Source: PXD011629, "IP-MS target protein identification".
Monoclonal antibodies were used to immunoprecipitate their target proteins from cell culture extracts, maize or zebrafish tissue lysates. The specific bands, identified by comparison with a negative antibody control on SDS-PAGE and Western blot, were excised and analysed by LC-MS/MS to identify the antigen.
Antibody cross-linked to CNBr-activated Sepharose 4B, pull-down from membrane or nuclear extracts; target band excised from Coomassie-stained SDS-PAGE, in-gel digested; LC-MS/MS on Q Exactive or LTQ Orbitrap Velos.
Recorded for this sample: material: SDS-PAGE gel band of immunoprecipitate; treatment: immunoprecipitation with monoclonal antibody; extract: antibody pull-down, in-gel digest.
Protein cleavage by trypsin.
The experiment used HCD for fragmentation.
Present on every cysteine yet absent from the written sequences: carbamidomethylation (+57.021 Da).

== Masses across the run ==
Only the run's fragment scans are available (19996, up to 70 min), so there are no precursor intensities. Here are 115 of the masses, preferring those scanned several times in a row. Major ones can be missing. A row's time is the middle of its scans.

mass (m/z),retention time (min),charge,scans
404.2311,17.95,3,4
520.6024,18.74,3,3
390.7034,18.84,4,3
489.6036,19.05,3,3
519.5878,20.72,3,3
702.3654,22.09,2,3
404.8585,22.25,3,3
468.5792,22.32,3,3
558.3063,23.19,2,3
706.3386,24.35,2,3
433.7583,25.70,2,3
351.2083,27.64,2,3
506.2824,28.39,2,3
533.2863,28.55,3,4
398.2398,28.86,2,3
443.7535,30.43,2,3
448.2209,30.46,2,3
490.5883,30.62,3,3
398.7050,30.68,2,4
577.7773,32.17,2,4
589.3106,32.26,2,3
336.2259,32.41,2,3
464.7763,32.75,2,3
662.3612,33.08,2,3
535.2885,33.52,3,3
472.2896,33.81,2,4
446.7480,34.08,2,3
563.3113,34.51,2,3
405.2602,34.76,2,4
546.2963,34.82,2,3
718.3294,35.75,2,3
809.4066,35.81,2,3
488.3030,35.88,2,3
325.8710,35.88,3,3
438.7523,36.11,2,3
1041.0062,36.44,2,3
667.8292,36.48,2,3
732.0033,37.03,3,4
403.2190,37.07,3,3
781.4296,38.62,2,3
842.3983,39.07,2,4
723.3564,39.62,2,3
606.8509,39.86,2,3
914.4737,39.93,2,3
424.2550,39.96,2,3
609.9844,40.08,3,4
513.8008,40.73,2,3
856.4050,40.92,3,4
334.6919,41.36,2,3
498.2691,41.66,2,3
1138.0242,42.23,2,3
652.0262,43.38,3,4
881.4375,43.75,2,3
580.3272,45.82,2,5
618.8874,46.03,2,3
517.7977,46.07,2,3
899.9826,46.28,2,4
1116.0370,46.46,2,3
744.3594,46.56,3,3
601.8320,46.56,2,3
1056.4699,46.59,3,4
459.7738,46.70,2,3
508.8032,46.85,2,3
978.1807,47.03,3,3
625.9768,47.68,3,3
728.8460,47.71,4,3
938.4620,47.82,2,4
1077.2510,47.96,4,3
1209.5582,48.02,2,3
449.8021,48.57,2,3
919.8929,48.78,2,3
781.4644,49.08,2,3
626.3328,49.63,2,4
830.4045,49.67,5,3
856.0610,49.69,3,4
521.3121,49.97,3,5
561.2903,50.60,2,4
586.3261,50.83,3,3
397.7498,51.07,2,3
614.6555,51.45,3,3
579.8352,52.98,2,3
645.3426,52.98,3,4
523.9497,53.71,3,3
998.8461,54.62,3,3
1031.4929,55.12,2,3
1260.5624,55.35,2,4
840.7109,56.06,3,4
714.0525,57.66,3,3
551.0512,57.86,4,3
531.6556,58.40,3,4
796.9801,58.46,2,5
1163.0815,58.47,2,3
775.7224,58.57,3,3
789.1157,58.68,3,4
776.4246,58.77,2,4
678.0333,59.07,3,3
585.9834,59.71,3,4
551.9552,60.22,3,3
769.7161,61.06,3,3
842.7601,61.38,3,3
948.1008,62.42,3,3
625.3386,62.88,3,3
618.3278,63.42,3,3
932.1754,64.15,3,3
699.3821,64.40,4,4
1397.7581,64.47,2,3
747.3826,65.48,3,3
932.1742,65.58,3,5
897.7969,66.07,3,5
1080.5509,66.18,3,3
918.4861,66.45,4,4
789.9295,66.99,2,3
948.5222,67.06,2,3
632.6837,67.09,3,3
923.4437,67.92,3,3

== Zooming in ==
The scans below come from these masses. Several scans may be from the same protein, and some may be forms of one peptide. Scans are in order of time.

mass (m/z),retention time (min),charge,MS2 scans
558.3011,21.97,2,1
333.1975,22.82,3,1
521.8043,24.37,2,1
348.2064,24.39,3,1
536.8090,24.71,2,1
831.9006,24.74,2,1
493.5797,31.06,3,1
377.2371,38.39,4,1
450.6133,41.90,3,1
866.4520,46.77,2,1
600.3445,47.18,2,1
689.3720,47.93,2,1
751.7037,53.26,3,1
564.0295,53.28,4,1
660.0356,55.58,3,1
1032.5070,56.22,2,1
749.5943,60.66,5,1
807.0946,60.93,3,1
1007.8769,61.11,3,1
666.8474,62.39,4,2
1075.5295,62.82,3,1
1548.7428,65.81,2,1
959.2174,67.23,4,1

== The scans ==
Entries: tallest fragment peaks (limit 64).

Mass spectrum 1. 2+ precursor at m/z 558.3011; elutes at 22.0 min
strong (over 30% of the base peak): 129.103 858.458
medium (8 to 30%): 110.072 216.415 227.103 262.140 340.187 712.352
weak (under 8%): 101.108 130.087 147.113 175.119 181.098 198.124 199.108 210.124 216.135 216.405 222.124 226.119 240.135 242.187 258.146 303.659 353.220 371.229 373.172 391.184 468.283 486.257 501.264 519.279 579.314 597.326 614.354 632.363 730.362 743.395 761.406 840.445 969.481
Assignments: 101.11 = immonium K | 129.10 = y1-H2O | 130.09 = y1-NH3 | 147.11 = y1 | 240.14 = b2-H2O | 258.15 = b2 | 262.14 = y2 | 340.19 = internal PEL | 353.22 = internal ELK-H2O | 371.23 = internal ELK | 373.17 = y3-H2O | 391.18 = y3 | 468.28 = internal KPEL | 486.26 = internal LKED | 501.26 = y4-H2O | 519.28 = y4 | 579.31 = b5-H2O | 597.33 = b5 | 614.35 = y5-H2O | 632.36 = y5 | 712.35 = internal PELKED | 743.40 = y6-H2O | 761.41 = y6 | 840.45 = y7-H2O | 858.46 = y7
What it could be:
- [+42.0106]-SKPELKEDK (confident)

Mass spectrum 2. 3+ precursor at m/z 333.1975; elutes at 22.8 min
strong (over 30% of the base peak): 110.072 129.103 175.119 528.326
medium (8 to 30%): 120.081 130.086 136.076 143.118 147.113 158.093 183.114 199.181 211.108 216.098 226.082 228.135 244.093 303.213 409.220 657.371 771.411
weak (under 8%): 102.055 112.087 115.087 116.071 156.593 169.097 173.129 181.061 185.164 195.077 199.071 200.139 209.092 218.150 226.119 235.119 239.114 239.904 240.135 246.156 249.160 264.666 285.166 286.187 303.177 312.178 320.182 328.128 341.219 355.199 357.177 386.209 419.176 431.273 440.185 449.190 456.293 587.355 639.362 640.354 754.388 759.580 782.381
Assignments: 102.06 = immonium E | 112.09 = immonium R-NH3 | 158.09 = y1-NH3 | 175.12 = y1 | 199.18 = a2 | 200.14 = internal LN-CO | 216.10 = internal NE-CO | 226.08 = internal NE-H2O | 226.12 = internal PQ | 228.14 = internal LN | 244.09 = internal NE | 264.67 = y4(2+) | 286.19 = y2-NH3 | 303.21 = y2 | 320.18 = y5-H2O(2+) | 341.22 = b3 | 357.18 = internal LNE | 386.21 = y6(2+) | 431.27 = y3 | 528.33 = y4 | 639.36 = y5-H2O | 657.37 = y5 | 754.39 = y6-NH3 | 771.41 = y6
What it could be:
- LLNEPQKR (confident)

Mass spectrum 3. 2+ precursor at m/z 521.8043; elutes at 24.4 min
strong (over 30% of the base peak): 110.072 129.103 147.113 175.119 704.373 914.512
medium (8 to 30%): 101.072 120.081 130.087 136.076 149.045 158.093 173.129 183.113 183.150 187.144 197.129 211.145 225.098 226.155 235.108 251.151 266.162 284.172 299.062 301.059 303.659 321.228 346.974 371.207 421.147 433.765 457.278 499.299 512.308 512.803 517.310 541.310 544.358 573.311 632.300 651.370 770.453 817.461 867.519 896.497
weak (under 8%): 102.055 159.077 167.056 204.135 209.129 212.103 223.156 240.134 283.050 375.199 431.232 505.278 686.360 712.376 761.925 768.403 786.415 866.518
Assignments: 110.07 = immonium H | 129.10 = y1-H2O | 130.09 = y1-NH3 | 136.08 = immonium Y | 147.11 = y1 | 209.13 = b2-NH3 | 226.16 = b2 | 266.16 = y2-H2O | 284.17 = y2 | 321.23 = b3-H2O | 371.21 = y3 | 431.23 = internal PLYG | 512.80 = parent-H2O(2+) | 541.31 = y5 | 686.36 = y6-H2O | 704.37 = y6 | 817.46 = y7 | 896.50 = b8 | 914.51 = y8
What it could be:
- KPLYGISHK (confident)

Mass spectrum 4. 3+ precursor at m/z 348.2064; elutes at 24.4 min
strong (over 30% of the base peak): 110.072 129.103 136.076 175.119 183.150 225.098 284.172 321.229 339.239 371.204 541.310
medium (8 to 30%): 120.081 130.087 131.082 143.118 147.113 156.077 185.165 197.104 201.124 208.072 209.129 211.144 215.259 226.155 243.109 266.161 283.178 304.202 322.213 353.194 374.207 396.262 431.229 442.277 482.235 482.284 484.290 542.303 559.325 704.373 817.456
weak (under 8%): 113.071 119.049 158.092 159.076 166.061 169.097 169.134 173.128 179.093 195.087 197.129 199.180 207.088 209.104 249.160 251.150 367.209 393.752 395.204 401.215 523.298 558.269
The same neutral mass as scan 3, in a different charge state and at about the same time. The peaks in common include scan 3's b2, y1, y2, y3, y5, y6 and y7.
Assignments: 110.07 = immonium H | 129.10 = y1-H2O | 130.09 = y1-NH3 | 136.08 = immonium Y | 147.11 = y1 | 173.13 = internal IS-CO | 183.15 = internal PL-CO | 197.10 = internal SH-CO | 201.12 = internal IS | 207.09 = internal SH-H2O | 209.13 = b2-NH3 | 211.14 = internal PL | 225.10 = internal SH | 226.16 = b2 | 266.16 = y2-H2O | 284.17 = y2 | 321.23 = b3-H2O | 322.21 = b3-NH3 | 339.24 = b3 | 353.19 = y3-H2O | 371.20 = y3 | 374.21 = internal PLY | 395.20 = internal GISH | 431.23 = internal PLYG | 484.29 = y4 | 523.30 = y5-H2O | 541.31 = y5 | 542.30 = b5-NH3 | 559.33 = b5 | 704.37 = y6 | 817.46 = y7
What it could be:
- KPLYGISHK (confident)

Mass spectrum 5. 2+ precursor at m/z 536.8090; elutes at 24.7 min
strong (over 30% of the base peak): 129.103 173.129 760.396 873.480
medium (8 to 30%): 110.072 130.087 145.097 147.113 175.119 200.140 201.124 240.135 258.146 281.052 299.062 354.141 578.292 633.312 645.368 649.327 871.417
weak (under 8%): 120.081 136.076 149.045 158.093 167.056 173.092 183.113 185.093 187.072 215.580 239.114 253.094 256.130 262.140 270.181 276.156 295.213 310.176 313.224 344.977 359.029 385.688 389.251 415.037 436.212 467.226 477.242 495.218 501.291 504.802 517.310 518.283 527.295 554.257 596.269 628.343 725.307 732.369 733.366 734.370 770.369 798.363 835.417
Assignments: 158.09 = y1-NH3 | 175.12 = y1 | 183.11 = b2-NH3 | 200.14 = b2 | 295.21 = b3-H2O | 313.22 = b3 | 389.25 = y3 | 501.29 = y8(2+) | 517.31 = y4 | 628.34 = y5-NH3 | 645.37 = y5 | 760.40 = y6 | 873.48 = y7
What it could be:
- AKLDQQTLR (confident)

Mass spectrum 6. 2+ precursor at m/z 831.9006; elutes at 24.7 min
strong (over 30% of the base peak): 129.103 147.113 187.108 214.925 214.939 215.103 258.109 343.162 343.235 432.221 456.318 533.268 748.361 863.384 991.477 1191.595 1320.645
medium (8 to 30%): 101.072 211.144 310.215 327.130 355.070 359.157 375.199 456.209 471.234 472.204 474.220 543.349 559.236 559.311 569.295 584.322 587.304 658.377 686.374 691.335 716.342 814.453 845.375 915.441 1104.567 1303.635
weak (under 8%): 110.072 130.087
Assignments: 101.07 = immonium Q | 129.10 = y1-H2O | 130.09 = y1-NH3 | 147.11 = y1 | 187.11 = a2 | 215.10 = b2 | 258.11 = internal QE | 343.16 = b3 | 375.20 = y4 | 432.22 = y5 | 472.20 = b4 | 533.27 = y6 | 559.24 = b5 | 691.34 = y8 | 716.34 = y15-NH3(2+) | 748.36 = y9 | 845.38 = y10-H2O | 863.38 = y10 | 915.44 = b8 | 991.48 = y11 | 1104.57 = y12 | 1191.60 = y13 | 1320.65 = y14
What it could be:
- DVQESLKN[+0.9840]GSATGGGNK (confident)

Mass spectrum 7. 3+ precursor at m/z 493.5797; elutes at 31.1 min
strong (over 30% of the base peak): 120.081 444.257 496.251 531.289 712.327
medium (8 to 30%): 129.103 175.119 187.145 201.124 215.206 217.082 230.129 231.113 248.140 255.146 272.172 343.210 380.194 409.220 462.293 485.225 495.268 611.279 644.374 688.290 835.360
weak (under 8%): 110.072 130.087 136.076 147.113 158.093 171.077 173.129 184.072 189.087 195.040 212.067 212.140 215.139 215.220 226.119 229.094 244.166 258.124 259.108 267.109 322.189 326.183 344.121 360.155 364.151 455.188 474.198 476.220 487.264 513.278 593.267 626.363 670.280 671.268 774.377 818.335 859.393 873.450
Assignments: 120.08 = immonium F | 158.09 = y1-NH3 | 171.08 = internal ST-H2O | 173.13 = internal LS-CO | 175.12 = y1 | 189.09 = internal ST | 201.12 = internal LS | 212.07 = b2-NH3 | 217.08 = internal SE | 229.09 = b2 | 255.15 = y2-NH3 | 272.17 = y2 | 326.18 = y3-NH3 | 343.21 = y3 | 344.12 = b3 | 364.15 = internal SEF | 444.26 = y4 | 455.19 = b4-NH3 | 513.28 = y5-H2O | 531.29 = y5 | 626.36 = y6-H2O | 644.37 = y6 | 670.28 = b6-H2O | 671.27 = b6-NH3 | 688.29 = b6 | 818.34 = b7-NH3 | 835.36 = b7
What it could be:
- NNDKSEFLSTAPR (confident)

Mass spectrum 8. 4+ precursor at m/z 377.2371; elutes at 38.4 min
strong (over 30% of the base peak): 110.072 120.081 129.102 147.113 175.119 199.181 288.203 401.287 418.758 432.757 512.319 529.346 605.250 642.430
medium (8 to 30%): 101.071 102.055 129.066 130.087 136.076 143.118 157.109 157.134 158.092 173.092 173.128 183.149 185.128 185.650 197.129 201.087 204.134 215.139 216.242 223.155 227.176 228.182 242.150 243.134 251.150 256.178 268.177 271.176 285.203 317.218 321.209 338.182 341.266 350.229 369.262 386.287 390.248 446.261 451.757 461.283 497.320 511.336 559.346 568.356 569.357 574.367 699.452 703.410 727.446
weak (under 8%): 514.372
Assignments: 101.07 = immonium Q | 102.06 = immonium E | 110.07 = immonium H | 157.11 = y1-H2O | 158.09 = y1-NH3 | 175.12 = y1 | 268.18 = b2-NH3 | 271.18 = y2-NH3 | 285.20 = b2 | 288.20 = y2 | 338.18 = internal SLH | 390.25 = y6(2+) | 401.29 = y3 | 432.76 = b7(2+) | 511.34 = y4-H2O | 512.32 = y4-NH3 | 529.35 = y4 | 642.43 = y5 | 699.45 = a6 | 727.45 = b6
What it could be:
- RKLESLHLQLIR (confident)
Further peaks fit a co-eluting peptide: RVLQALEGLK, 3+, precursor 376.24. Ions: 147.11 = y1 | 256.18 = b2 | 317.22 = y3 | 369.26 = b3 | 446.26 = y4 | 497.32 = b4 | 559.35 = y5 | 568.36 = b5

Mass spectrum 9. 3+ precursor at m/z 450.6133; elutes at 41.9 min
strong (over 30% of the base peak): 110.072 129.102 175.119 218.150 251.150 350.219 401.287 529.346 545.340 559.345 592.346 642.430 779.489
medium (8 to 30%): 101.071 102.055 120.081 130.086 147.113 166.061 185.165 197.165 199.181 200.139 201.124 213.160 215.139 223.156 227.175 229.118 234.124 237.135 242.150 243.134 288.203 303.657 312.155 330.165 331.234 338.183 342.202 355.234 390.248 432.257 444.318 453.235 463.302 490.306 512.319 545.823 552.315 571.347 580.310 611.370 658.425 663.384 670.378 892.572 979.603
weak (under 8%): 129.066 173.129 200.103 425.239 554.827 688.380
Relative to scan 8, the neutral mass is about 156.10 Da lighter. The peaks in common include scan 8's y1, y2, y3, y4, y5 and y6(2+). Shifted by that mass: that scan's b6 to 571.35 (b5 here).
Assignments: 101.07 = immonium Q | 102.06 = immonium E | 110.07 = immonium H | 175.12 = y1 | 288.20 = y2 | 312.16 = internal LES-H2O | 330.17 = internal LES | 338.18 = internal SLH | 355.23 = internal LQL | 390.25 = y6(2+) | 401.29 = y3 | 490.31 = y8(2+) | 512.32 = y4-NH3 | 529.35 = y4 | 545.82 = y9-H2O(2+) | 554.83 = y9(2+) | 571.35 = b5 | 611.37 = y10(2+) | 642.43 = y5 | 779.49 = y6 | 892.57 = y7 | 979.60 = y8
What it could be:
- KLESLHLQLIR (confident)
Further peaks fit a co-eluting peptide: IHVLEAQDLIAK, 3+, precursor 450.60. Ions: 147.11 = y1 | 218.15 = y2 | 251.15 = b2 | 331.23 = y3 | 350.22 = b3 | 444.32 = y4 | 463.30 = b4 | 559.35 = y5 | 592.35 = b5 | 663.38 = b6

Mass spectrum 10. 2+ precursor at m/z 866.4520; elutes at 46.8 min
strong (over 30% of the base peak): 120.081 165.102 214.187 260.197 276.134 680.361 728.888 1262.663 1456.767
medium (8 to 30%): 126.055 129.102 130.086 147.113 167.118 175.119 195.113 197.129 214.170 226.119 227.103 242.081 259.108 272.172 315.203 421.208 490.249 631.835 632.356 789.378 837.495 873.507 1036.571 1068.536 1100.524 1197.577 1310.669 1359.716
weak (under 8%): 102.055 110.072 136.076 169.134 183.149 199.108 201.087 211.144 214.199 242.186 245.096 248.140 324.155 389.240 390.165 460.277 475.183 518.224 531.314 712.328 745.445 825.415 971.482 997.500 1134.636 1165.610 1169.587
Assignments: 102.06 = immonium E | 120.08 = immonium F | 129.10 = y1-H2O | 130.09 = y1-NH3 | 136.08 = immonium Y | 147.11 = y1 | 167.12 = internal PP-CO | 195.11 = internal PP | 199.11 = internal PE-CO | 201.09 = internal AE | 226.12 = internal QP | 227.10 = internal PE | 242.19 = y2-H2O | 248.14 = a2 | 259.11 = b2-NH3 | 260.20 = y2 | 276.13 = b2 | 324.16 = internal PPE | 389.24 = y3 | 390.17 = internal PEY | 421.21 = internal PPPE | 460.28 = y4 | 518.22 = internal PEYQ | 531.31 = y5 | 631.84 = y11(2+) | 632.36 = y6 | 680.36 = y12(2+) | 712.33 = internal PPPEYQ | 728.89 = y13(2+) | 745.45 = y7 | 873.51 = y8 | 1036.57 = y9 | 1165.61 = y10 | 1262.66 = y11 | 1359.72 = y12 | 1456.77 = y13
What it could be:
- FQPPPEYQLTAAELK (confident)

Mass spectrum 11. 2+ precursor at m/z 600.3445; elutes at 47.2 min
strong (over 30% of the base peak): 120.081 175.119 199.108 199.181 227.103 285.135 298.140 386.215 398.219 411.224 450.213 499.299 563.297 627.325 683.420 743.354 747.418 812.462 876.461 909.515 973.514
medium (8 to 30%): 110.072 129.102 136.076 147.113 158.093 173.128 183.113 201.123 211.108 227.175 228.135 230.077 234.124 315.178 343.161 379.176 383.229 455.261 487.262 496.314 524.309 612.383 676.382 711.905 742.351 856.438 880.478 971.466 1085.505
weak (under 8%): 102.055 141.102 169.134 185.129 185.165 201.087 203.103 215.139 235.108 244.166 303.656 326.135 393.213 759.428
Assignments: 102.06 = immonium E | 158.09 = y1-NH3 | 175.12 = y1 | 199.18 = a2 | 227.18 = b2 | 298.14 = internal PEA | 315.18 = y3-CH4SO | 379.18 = y3 | 386.22 = y4-CH4SO | 411.22 = internal IPEA | 450.21 = y4 | 455.26 = y9-CH4SO(2+) | 487.26 = y9(2+) | 496.31 = a5 | 499.30 = y5-CH4SO | 524.31 = b5 | 563.30 = y5 | 612.38 = y6-CH4SO | 676.38 = y6 | 683.42 = y7-CH4SO | 747.42 = y7 | 812.46 = y8-CH4SO | 876.46 = y8 | 909.52 = y9-CH4SO | 973.51 = y9
What it could be:
- LIPEALLAGM[+15.9949]R (confident)

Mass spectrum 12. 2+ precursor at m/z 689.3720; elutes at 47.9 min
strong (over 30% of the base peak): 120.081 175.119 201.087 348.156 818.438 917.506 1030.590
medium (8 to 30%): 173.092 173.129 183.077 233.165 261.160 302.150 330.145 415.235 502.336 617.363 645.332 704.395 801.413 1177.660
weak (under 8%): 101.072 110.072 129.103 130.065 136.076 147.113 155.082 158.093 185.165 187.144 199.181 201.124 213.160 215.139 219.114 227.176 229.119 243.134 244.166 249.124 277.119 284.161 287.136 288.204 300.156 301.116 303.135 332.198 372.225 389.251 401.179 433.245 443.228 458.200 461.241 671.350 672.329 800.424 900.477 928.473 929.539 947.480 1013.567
Assignments: 120.08 = immonium F | 158.09 = y1-NH3 | 173.09 = a2 | 175.12 = y1 | 183.08 = b2-H2O | 185.17 = internal LV-CO | 187.14 = internal LT-CO | 201.09 = b2 | 201.12 = internal DL-CO | 213.16 = internal LV | 215.14 = internal LT | 219.11 = internal AF | 229.12 = internal DL | 233.17 = internal FL-CO | 261.16 = internal FL | 288.20 = y2 | 330.15 = b3-H2O | 332.20 = internal AFL | 348.16 = b3 | 372.23 = y3-NH3 | 389.25 = y3 | 433.25 = a4 | 443.23 = b4-H2O | 461.24 = b4 | 502.34 = y4 | 617.36 = y5 | 704.40 = y6 | 800.42 = y7-H2O | 801.41 = y7-NH3 | 818.44 = y7 | 900.48 = y8-NH3 | 917.51 = y8 | 1013.57 = y9-NH3 | 1030.59 = y9 | 1177.66 = y10
What it could be:
- EAFLVNSDLTLR (confident)

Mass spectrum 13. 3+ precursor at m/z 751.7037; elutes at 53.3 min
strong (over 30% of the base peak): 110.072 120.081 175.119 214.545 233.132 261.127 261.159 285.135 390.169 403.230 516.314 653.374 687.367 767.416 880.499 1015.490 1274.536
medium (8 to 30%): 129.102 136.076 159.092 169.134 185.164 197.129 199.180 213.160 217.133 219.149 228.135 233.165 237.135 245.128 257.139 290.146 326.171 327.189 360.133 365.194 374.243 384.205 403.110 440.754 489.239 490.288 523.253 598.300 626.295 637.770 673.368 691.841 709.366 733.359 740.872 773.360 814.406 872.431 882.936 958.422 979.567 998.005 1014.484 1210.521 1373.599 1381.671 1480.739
Assignments: 110.07 = immonium H | 120.08 = immonium F | 175.12 = y1 | 185.16 = internal VL-CO | 197.13 = b2-CH4SO | 213.16 = internal VL | 228.14 = internal LN | 233.13 = a2 | 237.14 = internal VH | 257.14 = internal HF-CO | 261.13 = b2 | 285.14 = internal HF | 290.15 = y2 | 326.17 = b3-CH4SO | 327.19 = y5(2+) | 365.19 = internal LNH | 384.21 = internal VHF | 390.17 = b3 | 403.11 = internal GDDD | 403.23 = y3 | 440.75 = y7(2+) | 489.24 = b4 | 490.29 = y8(2+) | 516.31 = y4 | 598.30 = a5 | 626.30 = b5 | 637.77 = b11(2+) | 653.37 = y5 | 709.37 = b6-CH4SO | 740.87 = y13(2+) | 767.42 = y6 | 773.36 = b6 | 814.41 = y14(2+) | 872.43 = b7 | 880.50 = y7 | 882.94 = y15(2+) | 979.57 = y8 | 1274.54 = b11 | 1373.60 = b12 | 1381.67 = y12 | 1480.74 = y13
What it could be:
- M[+15.9949]LEVHFVGDDDVLNHILDR (confident)

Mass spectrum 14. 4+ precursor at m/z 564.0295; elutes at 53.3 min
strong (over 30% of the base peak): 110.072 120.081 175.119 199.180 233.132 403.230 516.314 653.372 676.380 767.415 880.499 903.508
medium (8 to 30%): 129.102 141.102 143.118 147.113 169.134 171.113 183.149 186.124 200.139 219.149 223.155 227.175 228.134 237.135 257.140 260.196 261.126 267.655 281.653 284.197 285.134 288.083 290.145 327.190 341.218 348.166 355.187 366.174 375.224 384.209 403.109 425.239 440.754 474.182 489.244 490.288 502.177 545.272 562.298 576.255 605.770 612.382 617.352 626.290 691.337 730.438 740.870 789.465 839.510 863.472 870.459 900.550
The same neutral mass as scan 13, in a different charge state and at about the same time. The peaks in common include that scan's y4, y5, y5(2+), y6, y7, y7(2+), y8(2+) and y13(2+).
Assignments: 110.07 = immonium H | 120.08 = immonium F | 175.12 = y1 | 199.18 = internal IL-CO | 200.14 = internal LN-CO | 227.18 = internal IL | 228.13 = internal LN | 233.13 = a2 | 237.14 = internal VH | 257.14 = internal HF-CO | 261.13 = b2 | 285.13 = internal HF | 288.08 = internal GDD | 290.15 = y2 | 327.19 = y5(2+) | 348.17 = internal EVH-H2O | 366.17 = internal EVH | 384.21 = y6(2+) | 403.11 = internal GDDD | 403.23 = y3 | 425.24 = b4-CH4SO | 440.75 = y7(2+) | 490.29 = y8(2+) | 516.31 = y4 | 562.30 = b5-CH4SO | 626.29 = b5 | 653.37 = y5 | 691.34 = y12(2+) | 740.87 = y13(2+) | 767.42 = y6 | 863.47 = y7-NH3 | 880.50 = y7
What it could be:
- M[+15.9949]LEVHFVGDDDVLNHILDR (confident)

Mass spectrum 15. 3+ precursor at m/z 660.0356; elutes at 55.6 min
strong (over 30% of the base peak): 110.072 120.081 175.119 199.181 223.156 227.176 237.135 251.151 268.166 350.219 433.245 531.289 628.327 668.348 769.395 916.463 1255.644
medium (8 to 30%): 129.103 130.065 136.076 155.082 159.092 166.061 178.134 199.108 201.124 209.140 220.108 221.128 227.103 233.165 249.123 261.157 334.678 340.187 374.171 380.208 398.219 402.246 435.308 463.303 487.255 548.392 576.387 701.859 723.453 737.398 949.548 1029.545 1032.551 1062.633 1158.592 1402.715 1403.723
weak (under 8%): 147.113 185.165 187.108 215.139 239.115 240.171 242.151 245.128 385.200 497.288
Assignments: 110.07 = immonium H | 120.08 = immonium F | 175.12 = y1 | 199.11 = internal PE-CO | 199.18 = a2 | 209.14 = internal VH-CO | 221.13 = internal FT-CO | 223.16 = internal HL-CO | 227.10 = internal PE | 227.18 = b2 | 237.14 = internal VH | 239.12 = internal TH | 245.13 = internal FP | 249.12 = internal FT | 251.15 = internal HL | 334.68 = y5(2+) | 340.19 = internal PEL | 350.22 = internal LVH | 374.17 = internal FPE | 385.20 = y6(2+) | 398.22 = internal HLF | 402.25 = y3 | 435.31 = a4 | 463.30 = b4 | 487.26 = internal LFPE | 497.29 = internal VHLF | 531.29 = y4 | 548.39 = a5 | 576.39 = b5 | 628.33 = y10(2+) | 668.35 = y5 | 701.86 = y11(2+) | 723.45 = b6 | 769.40 = y6 | 916.46 = y7 | 949.55 = b8 | 1029.55 = y8 | 1062.63 = b9 | 1158.59 = y9 | 1255.64 = y10 | 1402.72 = y11 | 1403.72 = y11 isotope
What it could be:
- LLVHLFPELFTHENLR (confident)

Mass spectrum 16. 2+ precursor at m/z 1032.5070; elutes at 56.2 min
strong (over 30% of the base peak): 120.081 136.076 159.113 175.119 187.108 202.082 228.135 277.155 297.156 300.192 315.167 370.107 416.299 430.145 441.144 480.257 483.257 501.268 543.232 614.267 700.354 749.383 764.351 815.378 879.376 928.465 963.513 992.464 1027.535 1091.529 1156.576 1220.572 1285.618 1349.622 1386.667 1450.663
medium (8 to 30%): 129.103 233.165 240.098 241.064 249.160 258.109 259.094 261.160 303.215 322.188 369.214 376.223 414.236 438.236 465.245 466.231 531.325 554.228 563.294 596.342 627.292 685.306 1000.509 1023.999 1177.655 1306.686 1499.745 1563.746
Assignments: 120.08 = immonium F | 159.11 = a2 | 175.12 = y1 | 187.11 = b2 | 202.08 = internal NS | 228.14 = internal LN | 259.09 = internal EE | 297.16 = internal LNS-H2O | 300.19 = b3 | 315.17 = internal LNS | 322.19 = y2 | 414.24 = b4 | 465.25 = internal VLDH | 480.26 = y4 | 483.26 = b5-H2O | 501.27 = b5 | 563.29 = y5-CH4SO | 596.34 = b6-H2O | 627.29 = y5 | 700.35 = y6-CH4SO | 764.35 = y6 | 815.38 = y7-CH4SO | 879.38 = y7 | 928.47 = y8-CH4SO | 992.46 = y8 | 1000.51 = parent-CH4SO(2+) | 1024.00 = parent-NH3(2+) | 1027.54 = y9-CH4SO | 1091.53 = y9 | 1156.58 = y10-CH4SO | 1220.57 = y10 | 1285.62 = y11-CH4SO | 1349.62 = y11 | 1386.67 = y12-CH4SO | 1450.66 = y12 | 1499.75 = y13-CH4SO | 1563.75 = y13
What it could be:
- SVLNSITEEVLDHM[+15.9949]GTFR (confident)

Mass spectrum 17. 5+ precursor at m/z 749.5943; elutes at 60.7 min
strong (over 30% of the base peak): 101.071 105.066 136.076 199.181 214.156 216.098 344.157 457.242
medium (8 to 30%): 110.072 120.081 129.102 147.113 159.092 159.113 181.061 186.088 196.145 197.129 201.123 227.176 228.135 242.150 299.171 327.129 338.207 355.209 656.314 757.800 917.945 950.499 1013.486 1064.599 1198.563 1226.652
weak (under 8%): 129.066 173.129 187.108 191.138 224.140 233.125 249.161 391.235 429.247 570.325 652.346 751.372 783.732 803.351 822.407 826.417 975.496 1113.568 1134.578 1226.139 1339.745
Assignments: 101.07 = immonium Q | 110.07 = immonium H | 129.10 = y1-H2O | 136.08 = immonium Y | 147.11 = y1 | 159.09 = immonium W | 186.09 = internal GQ | 199.18 = internal II-CO | 201.12 = y2-NH3 | 214.16 = internal QI-CO | 216.10 = b2 | 227.18 = internal II | 228.14 = internal NI | 242.15 = internal QI | 299.17 = internal IGQ | 327.13 = b3-NH3 | 344.16 = b3 | 355.21 = y3 | 429.25 = a4 | 457.24 = b4 | 570.33 = b5 | 656.31 = y5 | 803.35 = y6 | 917.95 = y16(2+) | 1013.49 = y8 | 1198.56 = y10 | 1226.14 = y21(2+)
What it could be:
- SQQIIGQLSSLHNIYLIASIDHLNAPLM[+15.9949]WDHAK with an M+1 precursor (fairly confident)

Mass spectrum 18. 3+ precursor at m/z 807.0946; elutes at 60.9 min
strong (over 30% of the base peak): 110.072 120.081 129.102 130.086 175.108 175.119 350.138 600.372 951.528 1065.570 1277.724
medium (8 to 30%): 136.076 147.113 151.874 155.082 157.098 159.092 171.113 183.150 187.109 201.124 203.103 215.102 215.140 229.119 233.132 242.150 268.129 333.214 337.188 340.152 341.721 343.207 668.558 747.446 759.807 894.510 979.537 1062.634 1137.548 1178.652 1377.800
Assignments: 110.07 = immonium H | 120.08 = immonium F | 129.10 = y1-H2O | 130.09 = y1-NH3 | 147.11 = y1 | 155.08 = internal PG | 171.11 = internal GI | 175.11 = a2 | 187.11 = internal SV | 201.12 = internal SI | 203.10 = b2 | 215.14 = y4-NH3(2+) | 242.15 = internal LQ | 333.21 = y3 | 350.14 = b3 | 600.37 = y6 | 747.45 = y7 | 894.51 = y8 | 951.53 = y9 | 1065.57 = y10 | 1178.65 = y11 | 1277.72 = y12
What it could be:
- TTM[+15.9949]LQDSIHVVINGFFPGISVK (confident)

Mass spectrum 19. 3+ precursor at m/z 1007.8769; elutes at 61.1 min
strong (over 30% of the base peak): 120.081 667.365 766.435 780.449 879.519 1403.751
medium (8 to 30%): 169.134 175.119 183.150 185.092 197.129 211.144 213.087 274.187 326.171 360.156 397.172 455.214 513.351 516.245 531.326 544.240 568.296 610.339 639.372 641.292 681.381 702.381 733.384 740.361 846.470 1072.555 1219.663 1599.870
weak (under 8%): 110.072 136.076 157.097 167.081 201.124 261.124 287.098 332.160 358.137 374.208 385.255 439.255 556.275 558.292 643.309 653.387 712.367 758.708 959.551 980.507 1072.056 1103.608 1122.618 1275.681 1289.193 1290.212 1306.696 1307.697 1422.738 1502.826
Assignments: 120.08 = immonium F | 136.08 = immonium Y | 157.10 = internal PS-CO | 167.08 = internal PS-H2O | 169.13 = internal VP-CO | 175.12 = y1 | 183.15 = a2 | 185.09 = internal PS | 197.13 = internal VP | 201.12 = internal LS | 211.14 = b2 | 213.09 = internal PD | 261.12 = internal PY | 274.19 = y2 | 326.17 = internal PLD | 360.16 = internal PDF | 374.21 = internal PYL | 397.17 = internal PSPD | 439.26 = b4 | 455.21 = internal PLDE | 531.33 = y4 | 544.24 = internal PSPDF | 556.28 = internal PDFPV | 558.29 = internal PSPYL | 568.30 = b5 | 610.34 = y10(2+) | 641.29 = internal PSPDFP | 653.39 = a6 | 667.37 = internal PLDELV | 681.38 = b6 | 702.38 = y12(2+) | 733.38 = y6 | 780.45 = b7 | 846.47 = y7 | 879.52 = b8 | 959.55 = y8 | 1072.06 = y19(2+) | 1072.56 = y19(2+) isotope | 1122.62 = y9 | 1219.66 = y10 | 1275.68 = b12 | 1306.70 = y11 | 1307.70 = y11 isotope | 1403.75 = y12 | 1422.74 = b13 | 1502.83 = y13 | 1599.87 = y14
What it could be:
- IPLDELVVPSPDFPVPSPYLLSDKEVR (confident)

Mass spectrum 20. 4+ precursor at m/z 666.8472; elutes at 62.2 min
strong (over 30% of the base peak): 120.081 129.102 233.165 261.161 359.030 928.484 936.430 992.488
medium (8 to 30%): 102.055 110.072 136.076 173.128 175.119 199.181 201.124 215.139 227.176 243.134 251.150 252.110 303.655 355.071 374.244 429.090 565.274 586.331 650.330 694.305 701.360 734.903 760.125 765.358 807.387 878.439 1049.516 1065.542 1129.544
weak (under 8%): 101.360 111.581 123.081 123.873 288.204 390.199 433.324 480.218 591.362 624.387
Assignments: 102.06 = immonium E | 110.07 = immonium H | 120.08 = immonium F | 173.13 = internal SL-CO | 175.12 = y1 | 199.18 = internal LL-CO | 201.12 = internal SL | 215.14 = internal LE-CO | 227.18 = internal LL | 233.17 = internal LF-CO | 243.13 = internal LE | 251.15 = internal IH | 252.11 = b4-NH3(2+) | 261.16 = internal LF | 288.20 = y2 | 374.24 = internal LFL | 480.22 = internal HNLD | 565.27 = y9(2+) | 586.33 = y5-CH4SO | 650.33 = y5 | 694.31 = b6 | 701.36 = b18(3+) | 734.90 = y12(2+) | 765.36 = y6 | 807.39 = b7 | 878.44 = y7 | 928.48 = y8-CH4SO | 936.43 = b8 | 992.49 = y8 | 1049.52 = b9 | 1065.54 = y9-CH4SO | 1129.54 = y9
What it could be:
- FKEDSSLELFLLIHNLDSQM[+15.9949]LR (confident)

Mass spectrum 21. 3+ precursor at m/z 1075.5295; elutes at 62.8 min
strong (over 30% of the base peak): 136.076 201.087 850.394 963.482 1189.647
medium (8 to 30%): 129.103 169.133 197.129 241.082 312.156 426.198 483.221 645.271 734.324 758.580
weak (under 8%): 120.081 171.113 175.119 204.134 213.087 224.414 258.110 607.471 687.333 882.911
Assignments: 120.08 = immonium F | 136.08 = immonium Y | 169.13 = internal PV-CO | 197.13 = internal PV | 201.09 = y2-H2O | 312.16 = internal PVD | 426.20 = internal PVDN | 483.22 = internal PVDNG | 687.33 = b7 | 734.32 = y6 | 850.39 = b8 | 963.48 = b9 | 1189.65 = b11
What it could be:
- KGTDGVEYLLIPVDNGTLTDFLEKEEEEA (tentative)

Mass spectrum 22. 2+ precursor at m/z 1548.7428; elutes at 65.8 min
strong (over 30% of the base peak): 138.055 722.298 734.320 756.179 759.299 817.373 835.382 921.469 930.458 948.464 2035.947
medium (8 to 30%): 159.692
Assignments: 722.30 = b7 | 734.32 = y6 | 817.37 = b8-H2O | 835.38 = b8 | 930.46 = b9-H2O | 948.46 = b9 | 2035.95 = y18
What it could be:
- GTDGVEYLLIPVDNGTLTDFLEKEEEEA (tentative)

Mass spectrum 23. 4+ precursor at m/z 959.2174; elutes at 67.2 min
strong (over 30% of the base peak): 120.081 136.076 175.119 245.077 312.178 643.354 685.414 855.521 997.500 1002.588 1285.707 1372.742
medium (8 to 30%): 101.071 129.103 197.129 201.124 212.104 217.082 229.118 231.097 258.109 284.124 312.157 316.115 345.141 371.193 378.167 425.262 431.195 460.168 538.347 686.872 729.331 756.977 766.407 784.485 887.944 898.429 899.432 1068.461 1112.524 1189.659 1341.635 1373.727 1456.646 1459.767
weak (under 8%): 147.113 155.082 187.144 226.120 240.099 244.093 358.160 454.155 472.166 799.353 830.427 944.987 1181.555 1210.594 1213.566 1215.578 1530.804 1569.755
Assignments: 101.07 = immonium Q | 120.08 = immonium F | 155.08 = internal PG | 175.12 = y1 | 201.12 = internal DL-CO | 217.08 = internal DT | 229.12 = internal DL | 231.10 = internal TE | 244.09 = internal QD | 245.08 = internal DE | 258.11 = b3-H2O | 284.12 = internal PGE | 312.18 = y2 | 316.12 = internal DEA | 345.14 = internal DTQ | 358.16 = internal LDE | 371.19 = b4-H2O | 378.17 = internal TEF | 425.26 = y3 | 431.20 = internal PGEF | 460.17 = internal DTQD | 538.35 = y4 | 643.35 = y11(2+) | 685.41 = y5 | 686.87 = y12(2+) | 784.49 = y6 | 799.35 = b8 | 830.43 = y15(2+) | 855.52 = y7 | 887.94 = y16(2+) | 898.43 = b9 | 899.43 = b9 isotope | 997.50 = b10 | 1002.59 = y8 | 1112.52 = b11 | 1213.57 = b12 | 1285.71 = y11 | 1341.64 = b13 | 1372.74 = y12 | 1456.65 = b14 | 1459.77 = y13 | 1530.80 = y14 | 1569.76 = b15
What it could be:
- SSTIASDHVVDTQDLTEFLDEASSPGEFAVFLLHR (confident)

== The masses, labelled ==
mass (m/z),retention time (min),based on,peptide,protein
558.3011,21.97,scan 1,[+42.0106]-SKPELKEDK,ORC2
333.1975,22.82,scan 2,LLNEPQKR,BEND3
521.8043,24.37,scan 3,KPLYGISHK,BEND3
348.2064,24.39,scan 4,KPLYGISHK,BEND3
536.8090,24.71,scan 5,AKLDQQTLR,ORC2
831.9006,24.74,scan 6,DVQESLKN[+0.9840]GSATGGGNK,ORC2
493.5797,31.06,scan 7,NNDKSEFLSTAPR,ORC2
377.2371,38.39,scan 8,RKLESLHLQLIR,BEND3
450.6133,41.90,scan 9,KLESLHLQLIR,BEND3
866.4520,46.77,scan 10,FQPPPEYQLTAAELK,BEND3
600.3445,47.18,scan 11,LIPEALLAGM[+15.9949]R,BEND3
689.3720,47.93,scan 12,EAFLVNSDLTLR,ORC2
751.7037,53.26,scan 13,M[+15.9949]LEVHFVGDDDVLNHILDR,ORC2
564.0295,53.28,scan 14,M[+15.9949]LEVHFVGDDDVLNHILDR,ORC2
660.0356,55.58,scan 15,LLVHLFPELFTHENLR,BEND3
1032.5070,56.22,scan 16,SVLNSITEEVLDHM[+15.9949]GTFR,ORC2
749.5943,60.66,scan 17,SQQIIGQLSSLHNIYLIASIDHLNAPLM[+15.9949]WDHAK with an M+1 precursor,ORC2
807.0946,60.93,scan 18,TTM[+15.9949]LQDSIHVVINGFFPGISVK,ORC2
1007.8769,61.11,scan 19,IPLDELVVPSPDFPVPSPYLLSDKEVR,BEND3
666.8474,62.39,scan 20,FKEDSSLELFLLIHNLDSQM[+15.9949]LR,ORC2
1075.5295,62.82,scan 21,KGTDGVEYLLIPVDNGTLTDFLEKEEEEA (uncertain),"ORC2, if the peptide is right"
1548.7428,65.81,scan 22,GTDGVEYLLIPVDNGTLTDFLEKEEEEA (uncertain),"ORC2, if the peptide is right"
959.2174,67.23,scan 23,SSTIASDHVVDTQDLTEFLDEASSPGEFAVFLLHR,BEND3

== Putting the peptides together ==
- Scans 1, 5, 6, 7, 12, 13, 14, 16, 17, 18 and 20: 10 peptides of Origin recognition complex subunit 2 (ORC2, Q13416, Homo sapiens). These scans cover residues 2-29, 77-93, 152-164, 265-273, 328-367, 380-401, 405-437 and 522-533 of its 577 residues. Scans 21 and 22 may belong here too.
- Scans 2, 3, 4, 8, 9, 10, 11, 15, 19 and 23: 9 peptides of BEN domain-containing protein 3 (BEND3, Q5T5X7, Homo sapiens). These scans cover residues 77-87, 129-137, 170-177, 240-254, 297-308, 383-417, 577-592 and 701-727 of its 828 residues.